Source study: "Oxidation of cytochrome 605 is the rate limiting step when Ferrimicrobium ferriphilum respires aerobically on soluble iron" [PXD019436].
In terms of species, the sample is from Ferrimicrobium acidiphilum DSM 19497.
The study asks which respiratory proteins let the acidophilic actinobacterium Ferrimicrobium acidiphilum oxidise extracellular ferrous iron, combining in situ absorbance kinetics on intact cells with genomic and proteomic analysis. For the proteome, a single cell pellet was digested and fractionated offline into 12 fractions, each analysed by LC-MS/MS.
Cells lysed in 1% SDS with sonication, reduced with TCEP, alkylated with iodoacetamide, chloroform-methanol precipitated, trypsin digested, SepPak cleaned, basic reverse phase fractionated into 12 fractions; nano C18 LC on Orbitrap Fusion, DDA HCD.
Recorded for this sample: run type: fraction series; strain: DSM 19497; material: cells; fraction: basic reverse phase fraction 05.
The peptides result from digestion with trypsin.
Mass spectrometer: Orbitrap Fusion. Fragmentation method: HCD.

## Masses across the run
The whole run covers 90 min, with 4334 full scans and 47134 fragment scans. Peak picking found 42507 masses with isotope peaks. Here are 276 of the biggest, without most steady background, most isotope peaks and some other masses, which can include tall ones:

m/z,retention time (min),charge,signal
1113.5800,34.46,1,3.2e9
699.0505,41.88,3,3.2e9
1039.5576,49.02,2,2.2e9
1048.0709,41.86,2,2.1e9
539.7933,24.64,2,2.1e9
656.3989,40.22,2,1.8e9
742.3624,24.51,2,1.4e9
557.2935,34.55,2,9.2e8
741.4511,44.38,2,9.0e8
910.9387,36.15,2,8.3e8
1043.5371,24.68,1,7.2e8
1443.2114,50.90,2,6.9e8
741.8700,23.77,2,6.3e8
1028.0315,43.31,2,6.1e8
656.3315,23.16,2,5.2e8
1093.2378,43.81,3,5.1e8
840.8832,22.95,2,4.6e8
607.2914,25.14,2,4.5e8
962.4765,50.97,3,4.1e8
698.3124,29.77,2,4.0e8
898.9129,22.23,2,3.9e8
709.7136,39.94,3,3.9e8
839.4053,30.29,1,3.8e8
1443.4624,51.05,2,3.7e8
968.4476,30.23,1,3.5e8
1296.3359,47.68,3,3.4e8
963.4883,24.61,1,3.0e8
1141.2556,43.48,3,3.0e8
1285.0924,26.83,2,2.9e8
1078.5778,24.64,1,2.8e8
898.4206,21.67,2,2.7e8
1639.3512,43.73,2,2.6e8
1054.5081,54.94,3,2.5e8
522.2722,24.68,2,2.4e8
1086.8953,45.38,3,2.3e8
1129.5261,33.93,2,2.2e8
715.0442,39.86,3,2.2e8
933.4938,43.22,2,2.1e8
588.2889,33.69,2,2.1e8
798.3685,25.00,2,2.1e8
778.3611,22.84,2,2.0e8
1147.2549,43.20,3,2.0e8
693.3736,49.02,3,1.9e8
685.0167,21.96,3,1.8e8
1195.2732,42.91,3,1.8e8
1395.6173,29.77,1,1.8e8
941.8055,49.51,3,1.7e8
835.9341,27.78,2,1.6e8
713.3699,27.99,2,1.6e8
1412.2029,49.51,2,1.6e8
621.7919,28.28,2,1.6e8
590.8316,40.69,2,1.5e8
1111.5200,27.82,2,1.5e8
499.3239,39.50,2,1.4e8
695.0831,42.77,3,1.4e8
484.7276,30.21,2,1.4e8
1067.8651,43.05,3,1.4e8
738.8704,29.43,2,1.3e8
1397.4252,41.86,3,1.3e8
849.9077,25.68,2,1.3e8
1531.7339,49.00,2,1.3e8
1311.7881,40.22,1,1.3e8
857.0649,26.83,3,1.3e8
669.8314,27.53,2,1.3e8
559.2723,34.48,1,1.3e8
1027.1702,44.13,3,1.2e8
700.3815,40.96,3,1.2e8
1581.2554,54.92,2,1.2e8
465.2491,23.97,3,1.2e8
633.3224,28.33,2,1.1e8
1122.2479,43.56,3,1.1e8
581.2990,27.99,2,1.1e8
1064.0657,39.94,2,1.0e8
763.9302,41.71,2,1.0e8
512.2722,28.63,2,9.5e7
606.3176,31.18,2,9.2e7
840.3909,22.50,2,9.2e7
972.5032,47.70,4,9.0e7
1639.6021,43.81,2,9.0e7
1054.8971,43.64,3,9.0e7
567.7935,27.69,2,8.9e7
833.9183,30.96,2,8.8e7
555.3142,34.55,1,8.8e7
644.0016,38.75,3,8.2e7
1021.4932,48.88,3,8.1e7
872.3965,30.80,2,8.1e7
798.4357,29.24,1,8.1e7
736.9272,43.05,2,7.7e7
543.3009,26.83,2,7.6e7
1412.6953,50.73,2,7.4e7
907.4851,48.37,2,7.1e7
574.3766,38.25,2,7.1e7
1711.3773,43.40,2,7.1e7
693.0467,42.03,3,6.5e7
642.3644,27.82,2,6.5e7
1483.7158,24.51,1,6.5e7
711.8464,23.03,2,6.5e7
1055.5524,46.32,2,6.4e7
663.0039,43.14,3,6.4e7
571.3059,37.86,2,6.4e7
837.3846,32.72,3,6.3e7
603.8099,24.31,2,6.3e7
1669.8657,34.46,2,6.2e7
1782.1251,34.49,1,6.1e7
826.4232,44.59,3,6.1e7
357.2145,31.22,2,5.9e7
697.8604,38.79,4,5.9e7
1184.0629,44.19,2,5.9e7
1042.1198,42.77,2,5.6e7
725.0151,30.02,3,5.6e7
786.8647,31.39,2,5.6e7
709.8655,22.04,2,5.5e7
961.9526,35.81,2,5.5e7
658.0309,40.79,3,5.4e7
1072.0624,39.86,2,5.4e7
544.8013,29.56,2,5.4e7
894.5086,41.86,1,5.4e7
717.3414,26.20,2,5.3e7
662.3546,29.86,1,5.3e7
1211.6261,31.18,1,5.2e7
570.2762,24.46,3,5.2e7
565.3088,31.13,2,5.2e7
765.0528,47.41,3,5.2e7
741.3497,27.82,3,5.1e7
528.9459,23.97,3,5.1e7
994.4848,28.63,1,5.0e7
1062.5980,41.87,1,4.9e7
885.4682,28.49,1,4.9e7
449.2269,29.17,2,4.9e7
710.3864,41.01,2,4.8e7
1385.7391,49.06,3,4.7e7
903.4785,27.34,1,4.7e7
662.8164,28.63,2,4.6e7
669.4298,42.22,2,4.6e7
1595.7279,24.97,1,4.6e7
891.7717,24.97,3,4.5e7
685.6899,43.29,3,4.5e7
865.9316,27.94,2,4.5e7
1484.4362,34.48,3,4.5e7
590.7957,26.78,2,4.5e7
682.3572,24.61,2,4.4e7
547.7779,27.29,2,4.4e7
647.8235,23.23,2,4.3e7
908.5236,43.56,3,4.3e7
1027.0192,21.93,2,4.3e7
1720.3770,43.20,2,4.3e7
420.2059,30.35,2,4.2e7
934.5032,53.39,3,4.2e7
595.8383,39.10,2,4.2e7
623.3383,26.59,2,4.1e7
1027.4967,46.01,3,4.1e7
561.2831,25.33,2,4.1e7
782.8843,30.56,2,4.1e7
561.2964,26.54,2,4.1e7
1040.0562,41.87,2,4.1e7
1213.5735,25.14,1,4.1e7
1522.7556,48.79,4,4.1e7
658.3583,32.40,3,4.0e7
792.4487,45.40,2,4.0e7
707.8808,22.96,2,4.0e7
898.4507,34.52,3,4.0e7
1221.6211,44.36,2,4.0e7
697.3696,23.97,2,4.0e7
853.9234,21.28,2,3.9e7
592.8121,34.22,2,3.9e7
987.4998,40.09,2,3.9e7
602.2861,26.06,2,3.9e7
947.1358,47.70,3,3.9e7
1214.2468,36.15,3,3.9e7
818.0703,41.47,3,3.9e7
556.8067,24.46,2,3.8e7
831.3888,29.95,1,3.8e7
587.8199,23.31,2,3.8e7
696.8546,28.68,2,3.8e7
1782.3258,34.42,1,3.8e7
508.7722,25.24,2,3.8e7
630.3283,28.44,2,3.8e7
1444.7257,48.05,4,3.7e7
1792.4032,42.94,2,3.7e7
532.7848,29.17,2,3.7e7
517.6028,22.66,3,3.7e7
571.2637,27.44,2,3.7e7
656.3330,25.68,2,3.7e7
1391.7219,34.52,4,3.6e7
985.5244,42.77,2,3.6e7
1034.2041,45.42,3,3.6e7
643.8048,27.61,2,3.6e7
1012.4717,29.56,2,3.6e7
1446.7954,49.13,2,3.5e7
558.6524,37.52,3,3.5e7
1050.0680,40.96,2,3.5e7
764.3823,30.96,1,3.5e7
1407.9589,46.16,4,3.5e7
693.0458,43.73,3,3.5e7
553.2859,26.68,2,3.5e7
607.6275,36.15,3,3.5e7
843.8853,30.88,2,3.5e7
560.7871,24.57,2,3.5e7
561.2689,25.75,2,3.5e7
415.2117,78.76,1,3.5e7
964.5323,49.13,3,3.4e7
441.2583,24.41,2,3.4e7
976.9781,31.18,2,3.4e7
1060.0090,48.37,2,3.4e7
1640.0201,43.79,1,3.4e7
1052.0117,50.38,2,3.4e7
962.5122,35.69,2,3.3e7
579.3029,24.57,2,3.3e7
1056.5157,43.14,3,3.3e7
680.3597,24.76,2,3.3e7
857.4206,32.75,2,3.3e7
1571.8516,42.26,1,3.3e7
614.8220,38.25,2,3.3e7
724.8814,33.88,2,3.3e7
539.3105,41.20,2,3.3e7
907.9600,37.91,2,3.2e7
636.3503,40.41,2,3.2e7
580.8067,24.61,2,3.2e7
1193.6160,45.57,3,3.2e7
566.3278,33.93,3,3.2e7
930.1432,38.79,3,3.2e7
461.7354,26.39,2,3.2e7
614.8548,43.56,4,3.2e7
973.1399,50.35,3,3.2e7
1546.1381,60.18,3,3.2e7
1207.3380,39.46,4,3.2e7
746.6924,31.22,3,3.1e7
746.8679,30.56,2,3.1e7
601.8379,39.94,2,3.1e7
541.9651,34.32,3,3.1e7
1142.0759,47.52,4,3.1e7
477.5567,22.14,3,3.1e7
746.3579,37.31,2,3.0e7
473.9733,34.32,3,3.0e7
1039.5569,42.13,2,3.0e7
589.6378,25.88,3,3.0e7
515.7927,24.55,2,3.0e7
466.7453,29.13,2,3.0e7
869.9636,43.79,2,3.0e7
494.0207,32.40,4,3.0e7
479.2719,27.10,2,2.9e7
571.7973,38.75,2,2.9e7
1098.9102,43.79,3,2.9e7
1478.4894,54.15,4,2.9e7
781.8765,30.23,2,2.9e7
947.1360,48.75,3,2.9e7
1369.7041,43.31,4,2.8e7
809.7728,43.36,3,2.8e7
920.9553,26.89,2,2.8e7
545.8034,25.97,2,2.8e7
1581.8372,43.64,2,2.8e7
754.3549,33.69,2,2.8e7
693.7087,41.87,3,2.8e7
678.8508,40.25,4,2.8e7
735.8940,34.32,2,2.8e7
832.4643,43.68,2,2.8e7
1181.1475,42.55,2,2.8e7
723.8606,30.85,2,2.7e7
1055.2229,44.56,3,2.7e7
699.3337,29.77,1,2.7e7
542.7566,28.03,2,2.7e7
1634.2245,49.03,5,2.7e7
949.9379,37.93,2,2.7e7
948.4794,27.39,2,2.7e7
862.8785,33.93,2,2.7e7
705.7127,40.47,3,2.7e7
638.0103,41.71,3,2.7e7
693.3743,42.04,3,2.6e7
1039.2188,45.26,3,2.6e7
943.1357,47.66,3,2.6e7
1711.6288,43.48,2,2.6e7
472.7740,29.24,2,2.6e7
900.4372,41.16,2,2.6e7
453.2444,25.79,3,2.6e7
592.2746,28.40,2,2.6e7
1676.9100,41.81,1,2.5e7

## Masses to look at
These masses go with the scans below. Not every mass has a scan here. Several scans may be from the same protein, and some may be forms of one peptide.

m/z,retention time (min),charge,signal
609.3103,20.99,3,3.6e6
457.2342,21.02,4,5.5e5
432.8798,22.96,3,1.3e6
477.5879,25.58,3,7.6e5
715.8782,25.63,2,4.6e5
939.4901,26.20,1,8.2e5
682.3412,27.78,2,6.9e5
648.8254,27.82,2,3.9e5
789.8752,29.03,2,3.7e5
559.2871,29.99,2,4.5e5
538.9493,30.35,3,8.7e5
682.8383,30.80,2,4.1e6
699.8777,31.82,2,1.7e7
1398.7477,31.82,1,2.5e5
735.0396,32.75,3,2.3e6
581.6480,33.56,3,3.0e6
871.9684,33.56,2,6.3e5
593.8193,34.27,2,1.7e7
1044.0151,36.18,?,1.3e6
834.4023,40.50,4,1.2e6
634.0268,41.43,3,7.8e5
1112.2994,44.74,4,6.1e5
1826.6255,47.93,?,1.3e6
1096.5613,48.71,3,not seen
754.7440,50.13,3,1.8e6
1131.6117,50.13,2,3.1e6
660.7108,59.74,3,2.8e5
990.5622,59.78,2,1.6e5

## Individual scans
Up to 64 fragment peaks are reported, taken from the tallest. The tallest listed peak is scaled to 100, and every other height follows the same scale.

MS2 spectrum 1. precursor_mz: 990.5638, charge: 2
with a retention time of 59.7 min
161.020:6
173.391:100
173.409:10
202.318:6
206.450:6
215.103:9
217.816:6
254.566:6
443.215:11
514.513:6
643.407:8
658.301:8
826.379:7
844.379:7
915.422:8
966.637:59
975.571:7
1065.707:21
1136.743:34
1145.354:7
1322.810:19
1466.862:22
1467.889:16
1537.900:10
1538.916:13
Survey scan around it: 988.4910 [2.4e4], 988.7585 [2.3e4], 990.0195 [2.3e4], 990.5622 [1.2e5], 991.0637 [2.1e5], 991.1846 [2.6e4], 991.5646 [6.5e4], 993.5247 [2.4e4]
Match: DVVEAGSWAVPIILELIR
ID confidence: good, 90%
Protein: Arginine--tRNA ligase (argS, A0A0D8FYN6)
Annotated peaks:
- 215.103: b2
- 443.215: b4
- 643.407: y5
- 658.301: b7
- 826.379: b8-H2O
- 844.379: b8
- 915.422: b9
- 966.637: y8
- 1065.707: y9
- 1136.743: y10
- 1322.810: y11
- 1466.862: y13
- 1537.900: y14
- 1538.916: y14 iso1

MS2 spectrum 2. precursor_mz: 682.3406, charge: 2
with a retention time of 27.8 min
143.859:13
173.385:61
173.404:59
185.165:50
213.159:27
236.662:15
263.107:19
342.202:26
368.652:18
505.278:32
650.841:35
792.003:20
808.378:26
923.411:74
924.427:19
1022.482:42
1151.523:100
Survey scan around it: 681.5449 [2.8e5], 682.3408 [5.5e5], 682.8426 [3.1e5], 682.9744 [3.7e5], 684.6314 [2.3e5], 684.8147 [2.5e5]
Match: VIEVDSTDPNFK
ID confidence: good, 90%
Protein: SIR2-like domain-containing protein (FEAC_25660, A0A0D8FS11)
Annotated peaks:
- 185.165: a2
- 213.159: b2
- 342.202: b3
- 505.278: y4
- 808.378: y7
- 923.411: y8
- 1022.482: y9
- 1151.523: y10

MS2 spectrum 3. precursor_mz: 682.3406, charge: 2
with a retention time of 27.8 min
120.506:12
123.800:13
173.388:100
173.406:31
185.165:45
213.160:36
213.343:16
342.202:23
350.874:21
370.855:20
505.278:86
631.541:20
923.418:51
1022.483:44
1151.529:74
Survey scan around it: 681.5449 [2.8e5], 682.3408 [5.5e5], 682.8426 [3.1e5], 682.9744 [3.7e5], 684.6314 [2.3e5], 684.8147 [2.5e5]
Same precursor as scan 2 and at about the same time. Shared peaks include that scan's b2, b3, y4, y8, y9 and y10.
Match: VIEVDSTDPNFK
ID confidence: good, 90%
Protein: SIR2-like domain-containing protein (FEAC_25660, A0A0D8FS11)
Annotated peaks:
- 185.165: a2
- 213.160: b2
- 342.202: b3
- 505.278: y4
- 923.418: y8
- 1022.483: y9
- 1151.529: y10

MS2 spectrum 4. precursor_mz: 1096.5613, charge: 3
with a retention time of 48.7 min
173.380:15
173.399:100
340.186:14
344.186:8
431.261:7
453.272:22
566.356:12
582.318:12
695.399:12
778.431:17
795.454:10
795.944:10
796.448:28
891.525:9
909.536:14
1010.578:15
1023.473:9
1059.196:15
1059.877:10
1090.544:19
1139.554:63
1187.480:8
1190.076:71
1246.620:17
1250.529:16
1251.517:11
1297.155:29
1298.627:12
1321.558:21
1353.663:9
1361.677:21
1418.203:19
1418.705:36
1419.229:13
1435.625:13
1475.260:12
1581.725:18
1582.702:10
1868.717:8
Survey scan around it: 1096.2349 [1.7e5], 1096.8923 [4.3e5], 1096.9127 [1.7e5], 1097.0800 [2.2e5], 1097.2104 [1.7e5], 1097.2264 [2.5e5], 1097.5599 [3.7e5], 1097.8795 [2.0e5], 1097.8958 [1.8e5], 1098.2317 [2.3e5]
Match: IPEILETITPSLAGTAVFIAGSDHFVSDC(+57.02)AR
ID confidence: good, 90%
Protein: Benzoate 1,2-dioxygenase electron transfer component (benC, A0A0D8FU78)
Annotated peaks:
- 340.186: b3
- 344.186: int. LET
- 453.272: b4
- 566.356: b5
- 582.318: int. PEILE
- 695.399: b6
- 778.431: b7-H2O
- 796.448: b7
- 891.525: b8-H2O
- 909.536: b8
- 1010.578: b9
- 1090.544: prec-H2O+++
- 1139.554: y22++
- 1190.076: y23++
- 1246.620: y24++
- 1250.529: y11
- 1297.155: y25++
- 1321.558: y12
- 1361.677: y26++
- 1418.203: y27++
- 1418.705: y27++ iso1
- 1581.725: y14

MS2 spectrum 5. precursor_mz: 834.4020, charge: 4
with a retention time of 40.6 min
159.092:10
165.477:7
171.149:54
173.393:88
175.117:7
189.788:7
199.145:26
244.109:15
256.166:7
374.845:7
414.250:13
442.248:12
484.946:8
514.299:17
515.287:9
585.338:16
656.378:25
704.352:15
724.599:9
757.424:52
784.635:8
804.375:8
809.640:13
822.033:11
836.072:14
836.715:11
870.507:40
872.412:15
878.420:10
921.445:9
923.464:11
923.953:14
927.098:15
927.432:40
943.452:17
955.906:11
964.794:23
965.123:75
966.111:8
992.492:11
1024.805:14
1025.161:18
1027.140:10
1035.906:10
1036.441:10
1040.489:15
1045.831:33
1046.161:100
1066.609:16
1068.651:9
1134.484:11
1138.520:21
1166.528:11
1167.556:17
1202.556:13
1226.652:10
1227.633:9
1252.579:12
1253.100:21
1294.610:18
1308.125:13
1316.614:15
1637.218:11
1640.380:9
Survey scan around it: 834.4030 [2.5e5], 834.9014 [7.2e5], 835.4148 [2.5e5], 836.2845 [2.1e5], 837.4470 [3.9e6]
Match: VVGWLM(+15.99)QTASDFHGFYHDC(+57.02)PVLTAAPIER with an M+1 precursor
ID confidence: firm, 98%
Protein: Arginine--tRNA ligase (argS, A0A0D8FYN6)
Annotated peaks:
- 159.092: imm(W)
- 171.149: a2
- 175.117: y1
- 199.145: b2
- 256.166: b3
- 414.250: a4
- 442.248: b4
- 514.299: y4
- 585.338: y5
- 656.378: y6
- 757.424: y7
- 822.033: b21+++
- 870.507: y8
- 923.464: y16++
- 927.098: y24+++
- 927.432: y24+++ iso1
- 964.794: y25+++
- 965.123: y25+++ iso1
- 1045.831: y27+++
- 1046.161: y27+++ iso1
- 1066.609: y10
- 1134.484: b19++
- 1166.528: y20++
- 1226.652: y11
- 1252.579: y22++
- 1308.125: y23-NH3++
- 1316.614: y23++

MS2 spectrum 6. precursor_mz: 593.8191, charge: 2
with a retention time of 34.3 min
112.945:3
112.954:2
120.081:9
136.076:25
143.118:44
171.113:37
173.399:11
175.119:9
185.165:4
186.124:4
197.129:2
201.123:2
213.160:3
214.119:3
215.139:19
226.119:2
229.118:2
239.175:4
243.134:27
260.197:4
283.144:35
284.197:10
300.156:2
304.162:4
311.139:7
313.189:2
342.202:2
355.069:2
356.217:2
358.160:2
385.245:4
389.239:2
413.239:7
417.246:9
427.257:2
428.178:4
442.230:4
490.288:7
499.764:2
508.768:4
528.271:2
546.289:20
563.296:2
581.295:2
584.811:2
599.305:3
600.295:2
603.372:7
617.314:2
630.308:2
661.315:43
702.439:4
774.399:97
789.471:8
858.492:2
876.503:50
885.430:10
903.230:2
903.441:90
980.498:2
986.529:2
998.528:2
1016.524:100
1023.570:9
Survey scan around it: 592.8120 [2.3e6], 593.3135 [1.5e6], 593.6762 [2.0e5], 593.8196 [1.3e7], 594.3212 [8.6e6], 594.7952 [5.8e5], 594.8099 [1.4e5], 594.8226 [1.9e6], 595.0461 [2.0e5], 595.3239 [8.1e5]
Match: AVLELDELER
ID confidence: firm, 99%
Protein: Bifunctional protein GlmU (glmU2, A0A0D8FUV3)
Annotated peaks:
- 143.118: a2
- 171.113: b2
- 175.119: y1
- 185.165: int. VL-CO
- 201.123: int. LD-CO
- 213.160: int. VL
- 215.139: int. LE-CO
- 229.118: int. LD
- 243.134: int. LE
- 284.197: b3
- 304.162: y2
- 342.202: int. VLE
- 356.217: int. LEL
- 358.160: int. ELD
- 385.245: a4
- 413.239: b4
- 417.246: y3
- 499.764: y8-H2O++
- 508.768: y8++
- 546.289: y4
- 584.811: prec-H2O++
- 661.315: y5
- 774.399: y6
- 885.430: y7-H2O
- 903.441: y7
- 1016.524: y8

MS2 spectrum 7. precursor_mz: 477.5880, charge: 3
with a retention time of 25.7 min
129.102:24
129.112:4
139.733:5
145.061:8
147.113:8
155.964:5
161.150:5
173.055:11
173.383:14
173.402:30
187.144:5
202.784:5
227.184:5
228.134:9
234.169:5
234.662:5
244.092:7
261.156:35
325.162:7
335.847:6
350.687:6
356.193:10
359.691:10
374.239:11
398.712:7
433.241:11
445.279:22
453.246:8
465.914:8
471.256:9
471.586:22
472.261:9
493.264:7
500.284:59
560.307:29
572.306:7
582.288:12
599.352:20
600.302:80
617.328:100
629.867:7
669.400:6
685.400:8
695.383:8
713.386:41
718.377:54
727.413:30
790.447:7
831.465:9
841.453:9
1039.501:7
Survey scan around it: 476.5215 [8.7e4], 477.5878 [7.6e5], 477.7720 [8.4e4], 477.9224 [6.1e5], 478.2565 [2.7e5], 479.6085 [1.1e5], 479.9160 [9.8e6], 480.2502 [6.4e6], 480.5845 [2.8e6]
Match: DGGKLELTGDAINK
ID confidence: firm, 99%
Protein: VWFA domain-containing protein (FEAC_18880, A0A0D8FTX2)
Annotated peaks:
- 129.102: y1-H2O
- 145.061: a2
- 147.113: y1
- 173.055: b2
- 228.134: int. IN
- 244.092: int. GDA
- 261.156: y2
- 350.687: y7-H2O++
- 359.691: y7++
- 374.239: y3
- 398.712: b8-H2O++
- 445.279: y4
- 453.246: b5-H2O
- 471.256: b5
- 471.586: prec-H2O+++
- 560.307: y5
- 572.306: a6
- 582.288: b6-H2O
- 600.302: b6
- 617.328: y6
- 713.386: b7
- 718.377: y7
- 831.465: y8
- 1039.501: b11-H2O

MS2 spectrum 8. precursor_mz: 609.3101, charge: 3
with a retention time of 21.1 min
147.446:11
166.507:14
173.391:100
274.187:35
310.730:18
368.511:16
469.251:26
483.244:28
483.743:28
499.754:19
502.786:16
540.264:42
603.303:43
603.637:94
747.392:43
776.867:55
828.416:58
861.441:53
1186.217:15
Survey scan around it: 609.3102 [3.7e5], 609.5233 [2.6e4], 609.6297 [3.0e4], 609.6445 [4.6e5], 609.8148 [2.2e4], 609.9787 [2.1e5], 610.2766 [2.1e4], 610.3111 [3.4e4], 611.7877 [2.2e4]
Match: RALEEAASHNSSIGEVR
ID confidence: good, 90%
Protein: alanine--glyoxylate transaminase (davT2, A0A0D8FY66)
Annotated peaks:
- 274.187: y2
- 483.244: b9++
- 483.743: b9++ iso1
- 499.754: y9++
- 540.264: b10++
- 603.303: prec-H2O+++
- 603.637: prec-NH3+++
- 747.392: y7
- 776.867: b15++
- 828.416: b8
- 861.441: y8

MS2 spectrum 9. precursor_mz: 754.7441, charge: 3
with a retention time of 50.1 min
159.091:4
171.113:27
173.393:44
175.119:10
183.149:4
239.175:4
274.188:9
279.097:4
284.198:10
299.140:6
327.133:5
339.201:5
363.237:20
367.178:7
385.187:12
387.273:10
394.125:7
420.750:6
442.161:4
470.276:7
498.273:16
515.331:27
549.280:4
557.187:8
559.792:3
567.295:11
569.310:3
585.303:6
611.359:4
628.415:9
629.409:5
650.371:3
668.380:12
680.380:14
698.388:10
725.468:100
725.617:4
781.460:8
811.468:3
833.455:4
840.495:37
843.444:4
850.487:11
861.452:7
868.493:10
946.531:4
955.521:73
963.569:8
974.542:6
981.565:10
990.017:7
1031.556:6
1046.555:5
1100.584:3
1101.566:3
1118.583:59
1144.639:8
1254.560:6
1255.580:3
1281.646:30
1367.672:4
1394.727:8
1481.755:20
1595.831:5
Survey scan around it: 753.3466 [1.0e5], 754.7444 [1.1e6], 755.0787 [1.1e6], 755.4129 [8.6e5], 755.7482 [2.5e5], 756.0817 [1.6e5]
Match: AVLPTWISLYYDDPIQIVR
ID confidence: firm, 99%
Protein: alanine--glyoxylate transaminase (davT2, A0A0D8FY66)
Annotated peaks:
- 159.091: imm(W)
- 171.113: b2
- 175.119: y1
- 274.188: y2
- 279.097: int. YD
- 284.198: b3
- 299.140: int. YY-CO
- 327.133: int. YY
- 339.201: int. PIQ
- 363.237: y6++
- 367.178: int. PTW-H2O
- 385.187: int. PTW
- 387.273: y3
- 394.125: int. YDD
- 420.750: y7++
- 442.161: int. YYD
- 498.273: int. LPTW
- 515.331: y4
- 557.187: int. YYDD
- 559.792: y9++
- 585.303: int. PTWIS
- 628.415: y5
- 650.371: b6-H2O
- 668.380: b6
- 698.388: int. PTWISL
- 725.468: y6
- 781.460: b7
- 840.495: y7
- 850.487: b8-H2O
- 868.493: b8
- 955.521: y8
- 963.569: b9-H2O
- 981.565: b9
- 990.017: y16++
- 1046.555: y17++
- 1100.584: y9-H2O
- 1101.566: y9-NH3
- 1118.583: y9
- 1144.639: b10
- 1281.646: y10
- 1394.727: y11
- 1481.755: y12

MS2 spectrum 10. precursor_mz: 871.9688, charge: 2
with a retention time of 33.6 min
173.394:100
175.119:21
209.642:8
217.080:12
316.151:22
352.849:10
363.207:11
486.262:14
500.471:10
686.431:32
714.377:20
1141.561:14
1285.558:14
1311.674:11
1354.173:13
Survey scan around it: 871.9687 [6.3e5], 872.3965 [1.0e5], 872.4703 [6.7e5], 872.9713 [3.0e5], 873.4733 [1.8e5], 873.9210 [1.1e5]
Match: SEVVAVEVEDLEIRR
ID confidence: good, 90%
Protein: Sulfate/thiosulfate import ATP-binding protein CysA (cysA1, A0A0D8FWU0)
Annotated peaks:
- 175.119: y1
- 217.080: b2
- 316.151: b3
- 486.262: b5
- 686.431: y5
- 714.377: b7
- 1311.674: y11-NH3

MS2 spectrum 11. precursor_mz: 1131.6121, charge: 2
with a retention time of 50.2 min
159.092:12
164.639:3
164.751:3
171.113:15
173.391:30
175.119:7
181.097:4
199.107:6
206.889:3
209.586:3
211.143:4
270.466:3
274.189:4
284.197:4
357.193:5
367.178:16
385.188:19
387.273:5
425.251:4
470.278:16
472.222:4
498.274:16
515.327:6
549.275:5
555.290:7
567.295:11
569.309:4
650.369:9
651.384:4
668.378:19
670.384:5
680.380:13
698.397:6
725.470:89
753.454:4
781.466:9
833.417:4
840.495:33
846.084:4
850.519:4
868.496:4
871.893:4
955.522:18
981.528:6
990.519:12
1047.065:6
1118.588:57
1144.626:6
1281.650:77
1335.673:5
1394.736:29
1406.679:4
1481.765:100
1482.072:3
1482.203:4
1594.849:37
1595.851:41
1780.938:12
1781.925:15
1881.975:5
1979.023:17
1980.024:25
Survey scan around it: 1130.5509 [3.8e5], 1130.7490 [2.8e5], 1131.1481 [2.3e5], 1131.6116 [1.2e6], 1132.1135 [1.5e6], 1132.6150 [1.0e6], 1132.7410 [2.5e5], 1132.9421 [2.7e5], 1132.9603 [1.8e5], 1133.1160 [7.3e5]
Same neutral mass as scan 9, at another charge and at about the same time. Recurring here: that scan's y4, y6, y7, y8, y9, y10, y11 and y12.
Match: AVLPTWISLYYDDPIQIVR
ID confidence: firm, 99%
Protein: alanine--glyoxylate transaminase (davT2, A0A0D8FY66)
Annotated peaks:
- 159.092: imm(W)
- 171.113: b2
- 175.119: y1
- 181.097: int. PT-H2O
- 199.107: int. PT
- 211.143: int. LP
- 274.189: y2
- 284.197: b3
- 367.178: int. PTW-H2O
- 385.188: int. PTW
- 387.273: y3
- 498.274: int. LPTW
- 515.327: y4
- 650.369: b6-H2O
- 668.378: b6
- 725.470: y6
- 781.466: b7
- 840.495: y7
- 868.496: b8
- 955.522: y8
- 1118.588: y9
- 1281.650: y10
- 1394.736: y11
- 1481.765: y12
- 1594.849: y13
- 1595.851: y13 iso1
- 1780.938: y14
- 1881.975: y15
- 1979.023: y16
- 1980.024: y16 iso1

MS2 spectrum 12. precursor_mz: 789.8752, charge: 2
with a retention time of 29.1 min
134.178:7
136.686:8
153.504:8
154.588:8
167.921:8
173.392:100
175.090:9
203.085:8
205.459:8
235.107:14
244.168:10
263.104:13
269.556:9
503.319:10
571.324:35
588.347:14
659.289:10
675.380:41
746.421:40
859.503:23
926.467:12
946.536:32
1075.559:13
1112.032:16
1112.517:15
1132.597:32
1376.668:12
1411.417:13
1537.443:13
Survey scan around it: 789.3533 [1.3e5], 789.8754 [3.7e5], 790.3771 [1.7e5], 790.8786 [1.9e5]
Match: AMDEGESLASGTALAR
ID confidence: firm, 99%
Protein: Glucokinase (glkA, A0A0D8FYT2)
Annotated peaks:
- 175.090: a2
- 203.085: b2
- 571.324: y6-NH3
- 588.347: y6
- 675.380: y7
- 746.421: y8
- 859.503: y9
- 946.536: y10
- 1132.597: y12
- 1376.668: y14

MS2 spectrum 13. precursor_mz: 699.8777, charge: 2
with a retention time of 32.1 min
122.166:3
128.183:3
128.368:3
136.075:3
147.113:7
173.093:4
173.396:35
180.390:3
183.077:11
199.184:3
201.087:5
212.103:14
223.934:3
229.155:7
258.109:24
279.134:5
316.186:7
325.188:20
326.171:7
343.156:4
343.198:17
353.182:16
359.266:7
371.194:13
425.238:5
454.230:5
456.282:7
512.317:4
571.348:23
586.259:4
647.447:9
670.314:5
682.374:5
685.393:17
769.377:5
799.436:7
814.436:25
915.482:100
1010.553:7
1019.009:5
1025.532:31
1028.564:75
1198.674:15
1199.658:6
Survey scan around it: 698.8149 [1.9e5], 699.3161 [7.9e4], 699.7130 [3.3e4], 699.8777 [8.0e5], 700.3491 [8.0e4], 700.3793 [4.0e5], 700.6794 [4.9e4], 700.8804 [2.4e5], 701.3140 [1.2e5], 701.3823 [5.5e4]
Match: EAGLLTENPDLVK
ID confidence: firm, 99%
Protein: Glucokinase (glkA, A0A0D8FYT2)
Annotated peaks:
- 147.113: y1
- 173.093: a2
- 183.077: b2-H2O
- 201.087: b2
- 212.103: int. NP
- 229.155: y2-NH3
- 258.109: b3
- 326.171: int. PDL
- 343.198: y6++
- 353.182: b4-H2O
- 359.266: y3
- 371.194: b4
- 425.238: int. PDLV
- 456.282: y4-H2O
- 571.348: y5
- 685.393: y6
- 814.436: y7
- 915.482: y8
- 1010.553: y9-H2O
- 1028.564: y9
- 1198.674: y11

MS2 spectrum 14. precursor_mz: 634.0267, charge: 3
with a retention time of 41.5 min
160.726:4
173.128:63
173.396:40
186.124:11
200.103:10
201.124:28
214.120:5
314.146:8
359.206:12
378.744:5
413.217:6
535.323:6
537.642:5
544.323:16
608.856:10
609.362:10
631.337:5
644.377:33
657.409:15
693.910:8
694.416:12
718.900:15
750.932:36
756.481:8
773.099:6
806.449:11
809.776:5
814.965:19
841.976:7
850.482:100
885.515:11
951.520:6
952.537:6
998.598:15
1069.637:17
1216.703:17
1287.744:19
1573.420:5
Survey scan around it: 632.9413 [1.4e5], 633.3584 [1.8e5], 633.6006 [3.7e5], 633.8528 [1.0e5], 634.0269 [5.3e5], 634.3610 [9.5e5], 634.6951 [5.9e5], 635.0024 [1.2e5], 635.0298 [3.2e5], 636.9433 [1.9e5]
Match: TVAQNVAFALEVIGKPSR
ID confidence: firm, 99%
Protein: Cell division ATP-binding protein FtsE (ftsE, A0A0D8FVD8)
Annotated peaks:
- 173.128: a2
- 186.124: int. GK
- 200.103: int. AQ
- 201.124: b2
- 214.120: int. NV
- 314.146: int. AQN
- 359.206: y3
- 378.744: y7++
- 413.217: int. VAQN
- 535.323: y10++
- 544.323: y5
- 608.856: y11++
- 609.362: y11++ iso1
- 644.377: y12++
- 657.409: y6
- 693.910: y13++
- 694.416: y13++ iso1
- 750.932: y14++
- 756.481: y7
- 806.449: y15-NH3++
- 814.965: y15++
- 841.976: y16-NH3++
- 850.482: y16++
- 885.515: y8
- 998.598: y9
- 1069.637: y10
- 1216.703: y11
- 1287.744: y12

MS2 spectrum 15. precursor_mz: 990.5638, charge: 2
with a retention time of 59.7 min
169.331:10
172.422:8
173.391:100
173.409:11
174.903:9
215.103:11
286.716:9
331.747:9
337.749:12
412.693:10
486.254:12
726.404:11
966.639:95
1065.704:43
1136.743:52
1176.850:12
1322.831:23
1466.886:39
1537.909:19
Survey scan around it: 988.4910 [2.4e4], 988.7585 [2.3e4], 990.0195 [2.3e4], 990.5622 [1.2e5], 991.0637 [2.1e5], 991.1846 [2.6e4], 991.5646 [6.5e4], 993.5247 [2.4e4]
Same precursor as scan 1 and at about the same time. Shared peaks include scan 1's b2, y8, y9, y10, y11, y13 and y14.
Match: DVVEAGSWAVPIILELIR
ID confidence: good, 90%
Protein: Arginine--tRNA ligase (argS, A0A0D8FYN6)
Annotated peaks:
- 215.103: b2
- 966.639: y8
- 1065.704: y9
- 1136.743: y10
- 1322.831: y11
- 1466.886: y13
- 1537.909: y14

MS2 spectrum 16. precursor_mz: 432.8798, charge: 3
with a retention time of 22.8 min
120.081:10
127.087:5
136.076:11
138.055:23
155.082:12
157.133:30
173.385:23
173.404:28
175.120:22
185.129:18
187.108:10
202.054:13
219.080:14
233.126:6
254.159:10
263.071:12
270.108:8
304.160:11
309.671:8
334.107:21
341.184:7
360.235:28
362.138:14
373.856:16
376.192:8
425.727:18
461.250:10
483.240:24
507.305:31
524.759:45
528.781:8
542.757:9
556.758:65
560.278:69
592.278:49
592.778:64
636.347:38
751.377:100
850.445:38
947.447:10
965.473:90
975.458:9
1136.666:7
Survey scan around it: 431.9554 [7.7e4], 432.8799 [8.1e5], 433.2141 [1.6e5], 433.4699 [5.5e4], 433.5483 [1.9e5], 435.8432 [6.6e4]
Match: IAM(+15.99)DVDEFGKR
ID confidence: firm, 99%
Protein: Large ribosomal subunit protein uL24 (rplX, A0A0D8FWT7)
Annotated peaks:
- 120.081: imm(F)
- 157.133: a2
- 175.120: y1
- 185.129: b2
- 219.080: int. AM(+15.99)
- 254.159: y4++
- 263.071: int. M(+15.99)D
- 309.671: y5-H2O++
- 334.107: int. AM(+15.99)D
- 360.235: y3
- 362.138: int. M(+15.99)DV
- 376.192: y6++
- 425.727: y7++
- 483.240: y8++
- 507.305: y4
- 524.759: y9-CH4SO++
- 556.758: y9++
- 560.278: y10-CH4SO++
- 592.278: y10++
- 592.778: y10++ iso1
- 636.347: y5
- 751.377: y6
- 850.445: y7
- 965.473: y8

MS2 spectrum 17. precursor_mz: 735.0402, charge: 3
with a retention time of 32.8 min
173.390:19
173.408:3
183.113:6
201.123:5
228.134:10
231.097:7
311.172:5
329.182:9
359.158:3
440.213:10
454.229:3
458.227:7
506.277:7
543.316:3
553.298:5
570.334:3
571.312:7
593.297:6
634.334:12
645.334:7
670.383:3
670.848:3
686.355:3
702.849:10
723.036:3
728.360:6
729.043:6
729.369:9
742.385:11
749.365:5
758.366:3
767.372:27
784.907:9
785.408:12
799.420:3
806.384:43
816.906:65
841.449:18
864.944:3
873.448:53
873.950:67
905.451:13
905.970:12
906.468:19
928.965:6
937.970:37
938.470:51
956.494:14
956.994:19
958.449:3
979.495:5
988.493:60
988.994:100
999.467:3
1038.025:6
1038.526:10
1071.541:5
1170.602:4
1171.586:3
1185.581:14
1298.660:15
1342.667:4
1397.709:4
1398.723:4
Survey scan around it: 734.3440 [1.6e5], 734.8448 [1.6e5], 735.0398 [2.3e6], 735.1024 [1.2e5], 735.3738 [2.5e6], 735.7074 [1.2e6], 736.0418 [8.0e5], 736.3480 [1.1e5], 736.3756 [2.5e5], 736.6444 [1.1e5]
Match: GAVTEIVEDRDLVGDQAM(+15.99)IR
ID confidence: firm, 99%
Protein: Bifunctional protein GlmU (glmU2, A0A0D8FUV3)
Annotated peaks:
- 183.113: int. VT-H2O
- 201.123: int. VT
- 228.134: b3
- 231.097: int. TE
- 311.172: b4-H2O
- 329.182: b4
- 440.213: b5-H2O
- 458.227: b5
- 506.277: y4
- 543.316: a6
- 553.298: b6-H2O
- 570.334: y5-CH4SO
- 571.312: b6
- 593.297: b11++
- 634.334: y5
- 645.334: y11++
- 670.383: b7
- 670.848: y12-CH4SO++
- 702.849: y12++
- 729.043: prec-H2O+++
- 729.369: prec-NH3+++
- 742.385: y7-CH4SO
- 749.365: y6
- 758.366: y13-H2O++
- 767.372: y13++
- 784.907: y14-CH4SO++
- 785.408: y14-CH4SO++ iso1
- 799.420: b8
- 806.384: y7
- 816.906: y14++
- 841.449: y8-CH4SO
- 864.944: y15-NH3++
- 873.448: y15++
- 873.950: y15++ iso1
- 905.451: y8
- 905.970: y16-CH4SO++
- 906.468: y16-CH4SO++ iso1
- 928.965: y16-H2O++
- 937.970: y16++
- 938.470: y16++ iso1
- 956.494: y17-CH4SO++
- 956.994: y17-CH4SO++ iso1
- 958.449: b18++
- 979.495: y17-H2O++
- 988.493: y17++
- 988.994: y17++ iso1
- 1038.025: y18++
- 1038.526: y18++ iso1
- 1185.581: b11
- 1298.660: b12

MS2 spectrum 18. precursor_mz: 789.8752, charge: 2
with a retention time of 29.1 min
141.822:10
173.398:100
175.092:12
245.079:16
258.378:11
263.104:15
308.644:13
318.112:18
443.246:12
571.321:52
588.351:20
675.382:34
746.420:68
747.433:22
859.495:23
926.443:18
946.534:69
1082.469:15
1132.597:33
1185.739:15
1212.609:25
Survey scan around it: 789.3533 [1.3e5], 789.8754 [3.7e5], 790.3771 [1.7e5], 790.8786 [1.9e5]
Same precursor as scan 12 and at about the same time. Recurring here: scan 12's y6, y7, y8, y9, y10 and y12.
Match: AMDEGESLASGTALAR
ID confidence: good, 90%
Protein: Glucokinase (glkA, A0A0D8FYT2)
Annotated peaks:
- 175.092: a2
- 245.079: int. DE
- 318.112: b3
- 571.321: y6-NH3
- 588.351: y6
- 675.382: y7
- 746.420: y8
- 859.495: y9
- 946.534: y10
- 1132.597: y12

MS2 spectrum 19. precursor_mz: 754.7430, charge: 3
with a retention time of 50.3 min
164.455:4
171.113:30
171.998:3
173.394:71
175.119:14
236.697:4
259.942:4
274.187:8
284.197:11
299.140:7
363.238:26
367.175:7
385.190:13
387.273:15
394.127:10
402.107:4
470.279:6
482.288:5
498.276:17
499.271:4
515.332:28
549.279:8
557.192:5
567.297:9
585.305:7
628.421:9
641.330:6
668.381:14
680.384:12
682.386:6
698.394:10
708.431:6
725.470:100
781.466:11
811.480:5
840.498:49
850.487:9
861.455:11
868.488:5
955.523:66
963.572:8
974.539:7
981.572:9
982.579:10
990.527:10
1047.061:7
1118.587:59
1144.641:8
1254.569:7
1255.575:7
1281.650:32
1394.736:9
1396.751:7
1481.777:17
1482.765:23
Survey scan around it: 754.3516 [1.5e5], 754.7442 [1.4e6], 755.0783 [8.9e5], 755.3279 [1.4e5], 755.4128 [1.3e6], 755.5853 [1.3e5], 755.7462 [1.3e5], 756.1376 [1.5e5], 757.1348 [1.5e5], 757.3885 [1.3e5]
Same neutral mass as scan 11, in a different charge state and at about the same time. The peaks in common include scan 11's y4, y6, y7, y8, y9, y10, y11 and y12.
Match: AVLPTWISLYYDDPIQIVR
ID confidence: firm, 99%
Protein: alanine--glyoxylate transaminase (davT2, A0A0D8FY66)
Annotated peaks:
- 171.113: b2
- 175.119: y1
- 274.187: y2
- 284.197: b3
- 363.238: y6++
- 367.175: int. PTW-H2O
- 385.190: int. PTW
- 387.273: y3
- 394.127: int. YDD
- 498.276: int. LPTW
- 515.332: y4
- 557.192: int. YYDD
- 585.305: int. PTWIS
- 628.421: y5
- 641.330: y10++
- 668.381: b6
- 698.394: int. PTWISL
- 708.431: y6-NH3
- 725.470: y6
- 781.466: b7
- 840.498: y7
- 850.487: b8-H2O
- 868.488: b8
- 955.523: y8
- 963.572: b9-H2O
- 981.572: b9
- 982.579: b9 iso1
- 1118.587: y9
- 1144.641: b10
- 1281.650: y10
- 1394.736: y11
- 1481.777: y12

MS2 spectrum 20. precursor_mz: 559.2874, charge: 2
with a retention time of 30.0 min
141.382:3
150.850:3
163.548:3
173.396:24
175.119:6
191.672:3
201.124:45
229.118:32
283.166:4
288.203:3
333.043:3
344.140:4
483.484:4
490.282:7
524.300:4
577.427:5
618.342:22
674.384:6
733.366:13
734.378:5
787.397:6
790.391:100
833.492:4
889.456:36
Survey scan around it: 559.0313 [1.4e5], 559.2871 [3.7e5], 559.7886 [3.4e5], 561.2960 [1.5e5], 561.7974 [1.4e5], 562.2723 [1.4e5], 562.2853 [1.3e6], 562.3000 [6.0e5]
Match: DLVGDQAMIR
ID confidence: firm, 99%
Protein: Bifunctional protein GlmU (glmU2, A0A0D8FUV3)
Annotated peaks:
- 175.119: y1
- 201.124: a2
- 229.118: b2
- 288.203: y2
- 490.282: y4
- 618.342: y5
- 733.366: y6
- 790.391: y7
- 889.456: y8

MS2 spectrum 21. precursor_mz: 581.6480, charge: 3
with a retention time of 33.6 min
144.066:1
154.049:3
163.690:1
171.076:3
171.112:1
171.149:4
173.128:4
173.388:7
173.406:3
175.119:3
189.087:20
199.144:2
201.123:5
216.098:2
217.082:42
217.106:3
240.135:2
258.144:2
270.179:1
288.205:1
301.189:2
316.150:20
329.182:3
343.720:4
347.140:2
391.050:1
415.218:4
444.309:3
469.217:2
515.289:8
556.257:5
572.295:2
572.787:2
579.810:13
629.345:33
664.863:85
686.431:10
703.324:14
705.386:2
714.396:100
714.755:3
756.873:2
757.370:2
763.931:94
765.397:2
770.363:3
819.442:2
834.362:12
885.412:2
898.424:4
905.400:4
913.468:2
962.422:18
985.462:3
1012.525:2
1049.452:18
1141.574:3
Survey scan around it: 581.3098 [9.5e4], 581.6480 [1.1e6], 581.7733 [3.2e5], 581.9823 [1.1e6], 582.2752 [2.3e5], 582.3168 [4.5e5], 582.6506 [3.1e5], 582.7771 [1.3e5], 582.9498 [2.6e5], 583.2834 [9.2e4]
The same neutral mass as scan 10, in a different charge state and at about the same time. The peaks in common include that scan's b2, b3, y1 and y5.
Match: SEVVAVEVEDLEIRR
ID confidence: firm, 99%
Protein: Sulfate/thiosulfate import ATP-binding protein CysA (cysA1, A0A0D8FWU0)
Annotated peaks:
- 171.112: int. VA
- 171.149: int. VV-CO
- 175.119: y1
- 189.087: a2
- 199.144: int. VV
- 217.082: b2
- 270.179: int. VVA
- 316.150: b3
- 343.720: y5++
- 415.218: b4
- 515.289: y8++
- 579.810: y9++
- 629.345: y10++
- 664.863: y11++
- 686.431: y5
- 705.386: y12-H2O++
- 714.396: y12++
- 763.931: y13++
- 819.442: y14-H2O++
- 913.468: y7-NH3
Probable co-eluting peptide: ISGAMFSM(+15.99)FR, charge 2, m/z 581.77; its peaks: b2 201.123, b3 258.144, b4 329.182, y4 556.257, y5 703.324, y6 834.362, y7 905.400, y8 962.422, y9 1049.452

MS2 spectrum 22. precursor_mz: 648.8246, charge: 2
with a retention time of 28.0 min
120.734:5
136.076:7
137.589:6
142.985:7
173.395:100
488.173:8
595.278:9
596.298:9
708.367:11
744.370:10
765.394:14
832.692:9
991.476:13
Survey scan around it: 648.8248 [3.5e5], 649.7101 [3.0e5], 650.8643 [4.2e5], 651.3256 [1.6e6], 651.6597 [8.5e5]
Match: IGSHAEIGPESSL
ID confidence: good, 90%
Protein: Bifunctional protein GlmU (glmU2, A0A0D8FUV3)
Annotated peaks:
- 595.278: b6
- 708.367: b7
- 765.394: b8
- 991.476: b10

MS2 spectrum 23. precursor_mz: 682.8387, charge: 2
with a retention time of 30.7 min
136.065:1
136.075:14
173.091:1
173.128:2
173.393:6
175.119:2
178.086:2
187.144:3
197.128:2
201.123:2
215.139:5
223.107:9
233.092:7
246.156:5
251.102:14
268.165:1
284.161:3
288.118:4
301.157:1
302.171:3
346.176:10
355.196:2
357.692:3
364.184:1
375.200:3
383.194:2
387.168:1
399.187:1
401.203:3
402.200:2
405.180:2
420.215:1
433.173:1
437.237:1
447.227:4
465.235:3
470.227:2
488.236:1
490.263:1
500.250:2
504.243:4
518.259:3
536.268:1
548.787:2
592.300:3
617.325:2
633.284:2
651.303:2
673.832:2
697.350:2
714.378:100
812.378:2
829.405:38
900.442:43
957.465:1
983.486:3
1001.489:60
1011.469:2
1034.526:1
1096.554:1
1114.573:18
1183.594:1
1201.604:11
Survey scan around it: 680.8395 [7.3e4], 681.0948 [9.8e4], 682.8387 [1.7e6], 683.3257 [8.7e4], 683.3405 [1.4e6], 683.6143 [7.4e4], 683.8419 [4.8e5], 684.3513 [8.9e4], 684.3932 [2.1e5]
Match: YSLTADPIEEAR
ID confidence: firm, 99%
Protein: 4-hydroxy-3-methylbut-2-en-1-yl diphosphate synthase (flavodoxin) (ispG, A0A0D8FYI6)
Annotated peaks:
- 136.075: imm(Y)
- 173.091: int. TA
- 173.128: int. SL-CO
- 175.119: y1
- 187.144: int. LT-CO
- 197.128: int. LT-H2O
- 201.123: int. SL
- 215.139: int. LT
- 223.107: a2
- 233.092: b2-H2O
- 246.156: y2
- 251.102: b2
- 284.161: int. SLT-H2O
- 288.118: int. TAD
- 302.171: int. SLT
- 346.176: b3-H2O
- 357.692: y6++
- 364.184: b3
- 375.200: y3
- 401.203: int. LTAD
- 437.237: a4
- 447.227: b4-H2O
- 465.235: b4
- 504.243: y4
- 518.259: b5-H2O
- 536.268: b5
- 548.787: y10-H2O++
- 592.300: y11-H2O++
- 617.325: y5
- 633.284: b6-H2O
- 651.303: b6
- 673.832: prec-H2O++
- 697.350: y6-NH3
- 714.378: y6
- 812.378: y7-NH3
- 829.405: y7
- 900.442: y8
- 983.486: y9-H2O
- 1001.489: y9
- 1096.554: y10-H2O
- 1114.573: y10
- 1183.594: y11-H2O
- 1201.604: y11

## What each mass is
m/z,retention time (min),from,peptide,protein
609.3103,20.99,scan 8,RALEEAASHNSSIGEVR,davT2
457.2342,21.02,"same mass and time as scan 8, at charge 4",RALEEAASHNSSIGEVR,davT2
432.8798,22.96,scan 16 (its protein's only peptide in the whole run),IAM(+15.99)DVDEFGKR,rplX (rests on one peptide)
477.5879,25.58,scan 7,DGGKLELTGDAINK,VWFA domain-containing protein (A0A0D8FTX2)
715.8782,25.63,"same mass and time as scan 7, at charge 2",DGGKLELTGDAINK,VWFA domain-containing protein (A0A0D8FTX2)
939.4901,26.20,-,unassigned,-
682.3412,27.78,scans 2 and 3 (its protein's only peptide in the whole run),VIEVDSTDPNFK,SIR2-like domain-containing protein (A0A0D8FS11) (rests on one peptide)
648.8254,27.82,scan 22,IGSHAEIGPESSL,glmU2
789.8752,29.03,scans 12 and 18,AMDEGESLASGTALAR,glkA
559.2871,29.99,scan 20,DLVGDQAMIR,glmU2
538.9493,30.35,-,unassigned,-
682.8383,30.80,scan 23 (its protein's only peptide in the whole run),YSLTADPIEEAR,ispG (rests on one peptide)
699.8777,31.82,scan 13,EAGLLTENPDLVK,glkA
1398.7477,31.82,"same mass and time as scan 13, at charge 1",EAGLLTENPDLVK,glkA
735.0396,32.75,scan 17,GAVTEIVEDRDLVGDQAM(+15.99)IR,glmU2
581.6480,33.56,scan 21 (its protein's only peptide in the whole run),SEVVAVEVEDLEIRR,cysA1 (rests on one peptide)
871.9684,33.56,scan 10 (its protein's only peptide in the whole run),SEVVAVEVEDLEIRR,cysA1 (rests on one peptide)
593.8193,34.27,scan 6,AVLELDELER,glmU2
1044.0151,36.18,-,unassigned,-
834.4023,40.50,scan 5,VVGWLM(+15.99)QTASDFHGFYHDC(+57.02)PVLTAAPIER with an M+1 precursor,argS
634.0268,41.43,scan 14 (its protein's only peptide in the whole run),TVAQNVAFALEVIGKPSR,ftsE (rests on one peptide)
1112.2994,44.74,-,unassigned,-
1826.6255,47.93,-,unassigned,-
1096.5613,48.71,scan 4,IPEILETITPSLAGTAVFIAGSDHFVSDC(+57.02)AR,benC
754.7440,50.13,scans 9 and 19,AVLPTWISLYYDDPIQIVR,davT2
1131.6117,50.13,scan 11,AVLPTWISLYYDDPIQIVR,davT2
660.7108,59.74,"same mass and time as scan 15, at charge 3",DVVEAGSWAVPIILELIR,argS
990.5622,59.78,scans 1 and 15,DVVEAGSWAVPIILELIR,argS

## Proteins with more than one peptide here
- Scans 1, 5 and 15: 2 peptides of Arginine--tRNA ligase (argS, A0A0D8FYN6). These scans cover residues 212-229 and 483-511 of its 540 residues.
- Scans 6, 17, 20 and 22: 4 peptides of Bifunctional protein GlmU (glmU2, A0A0D8FUV3). These scans cover residues 40-49, 162-181 and 301-313 of its 365 residues.
- Scans 8, 9, 11 and 19: 2 peptides of alanine--glyoxylate transaminase (davT2, A0A0D8FY66). These scans cover residues 11-29 and 336-352 of its 428 residues.
- Scans 12, 13 and 18: 2 peptides of Glucokinase (glkA, A0A0D8FYT2). These scans cover residues 163-178 and 182-194 of its 292 residues.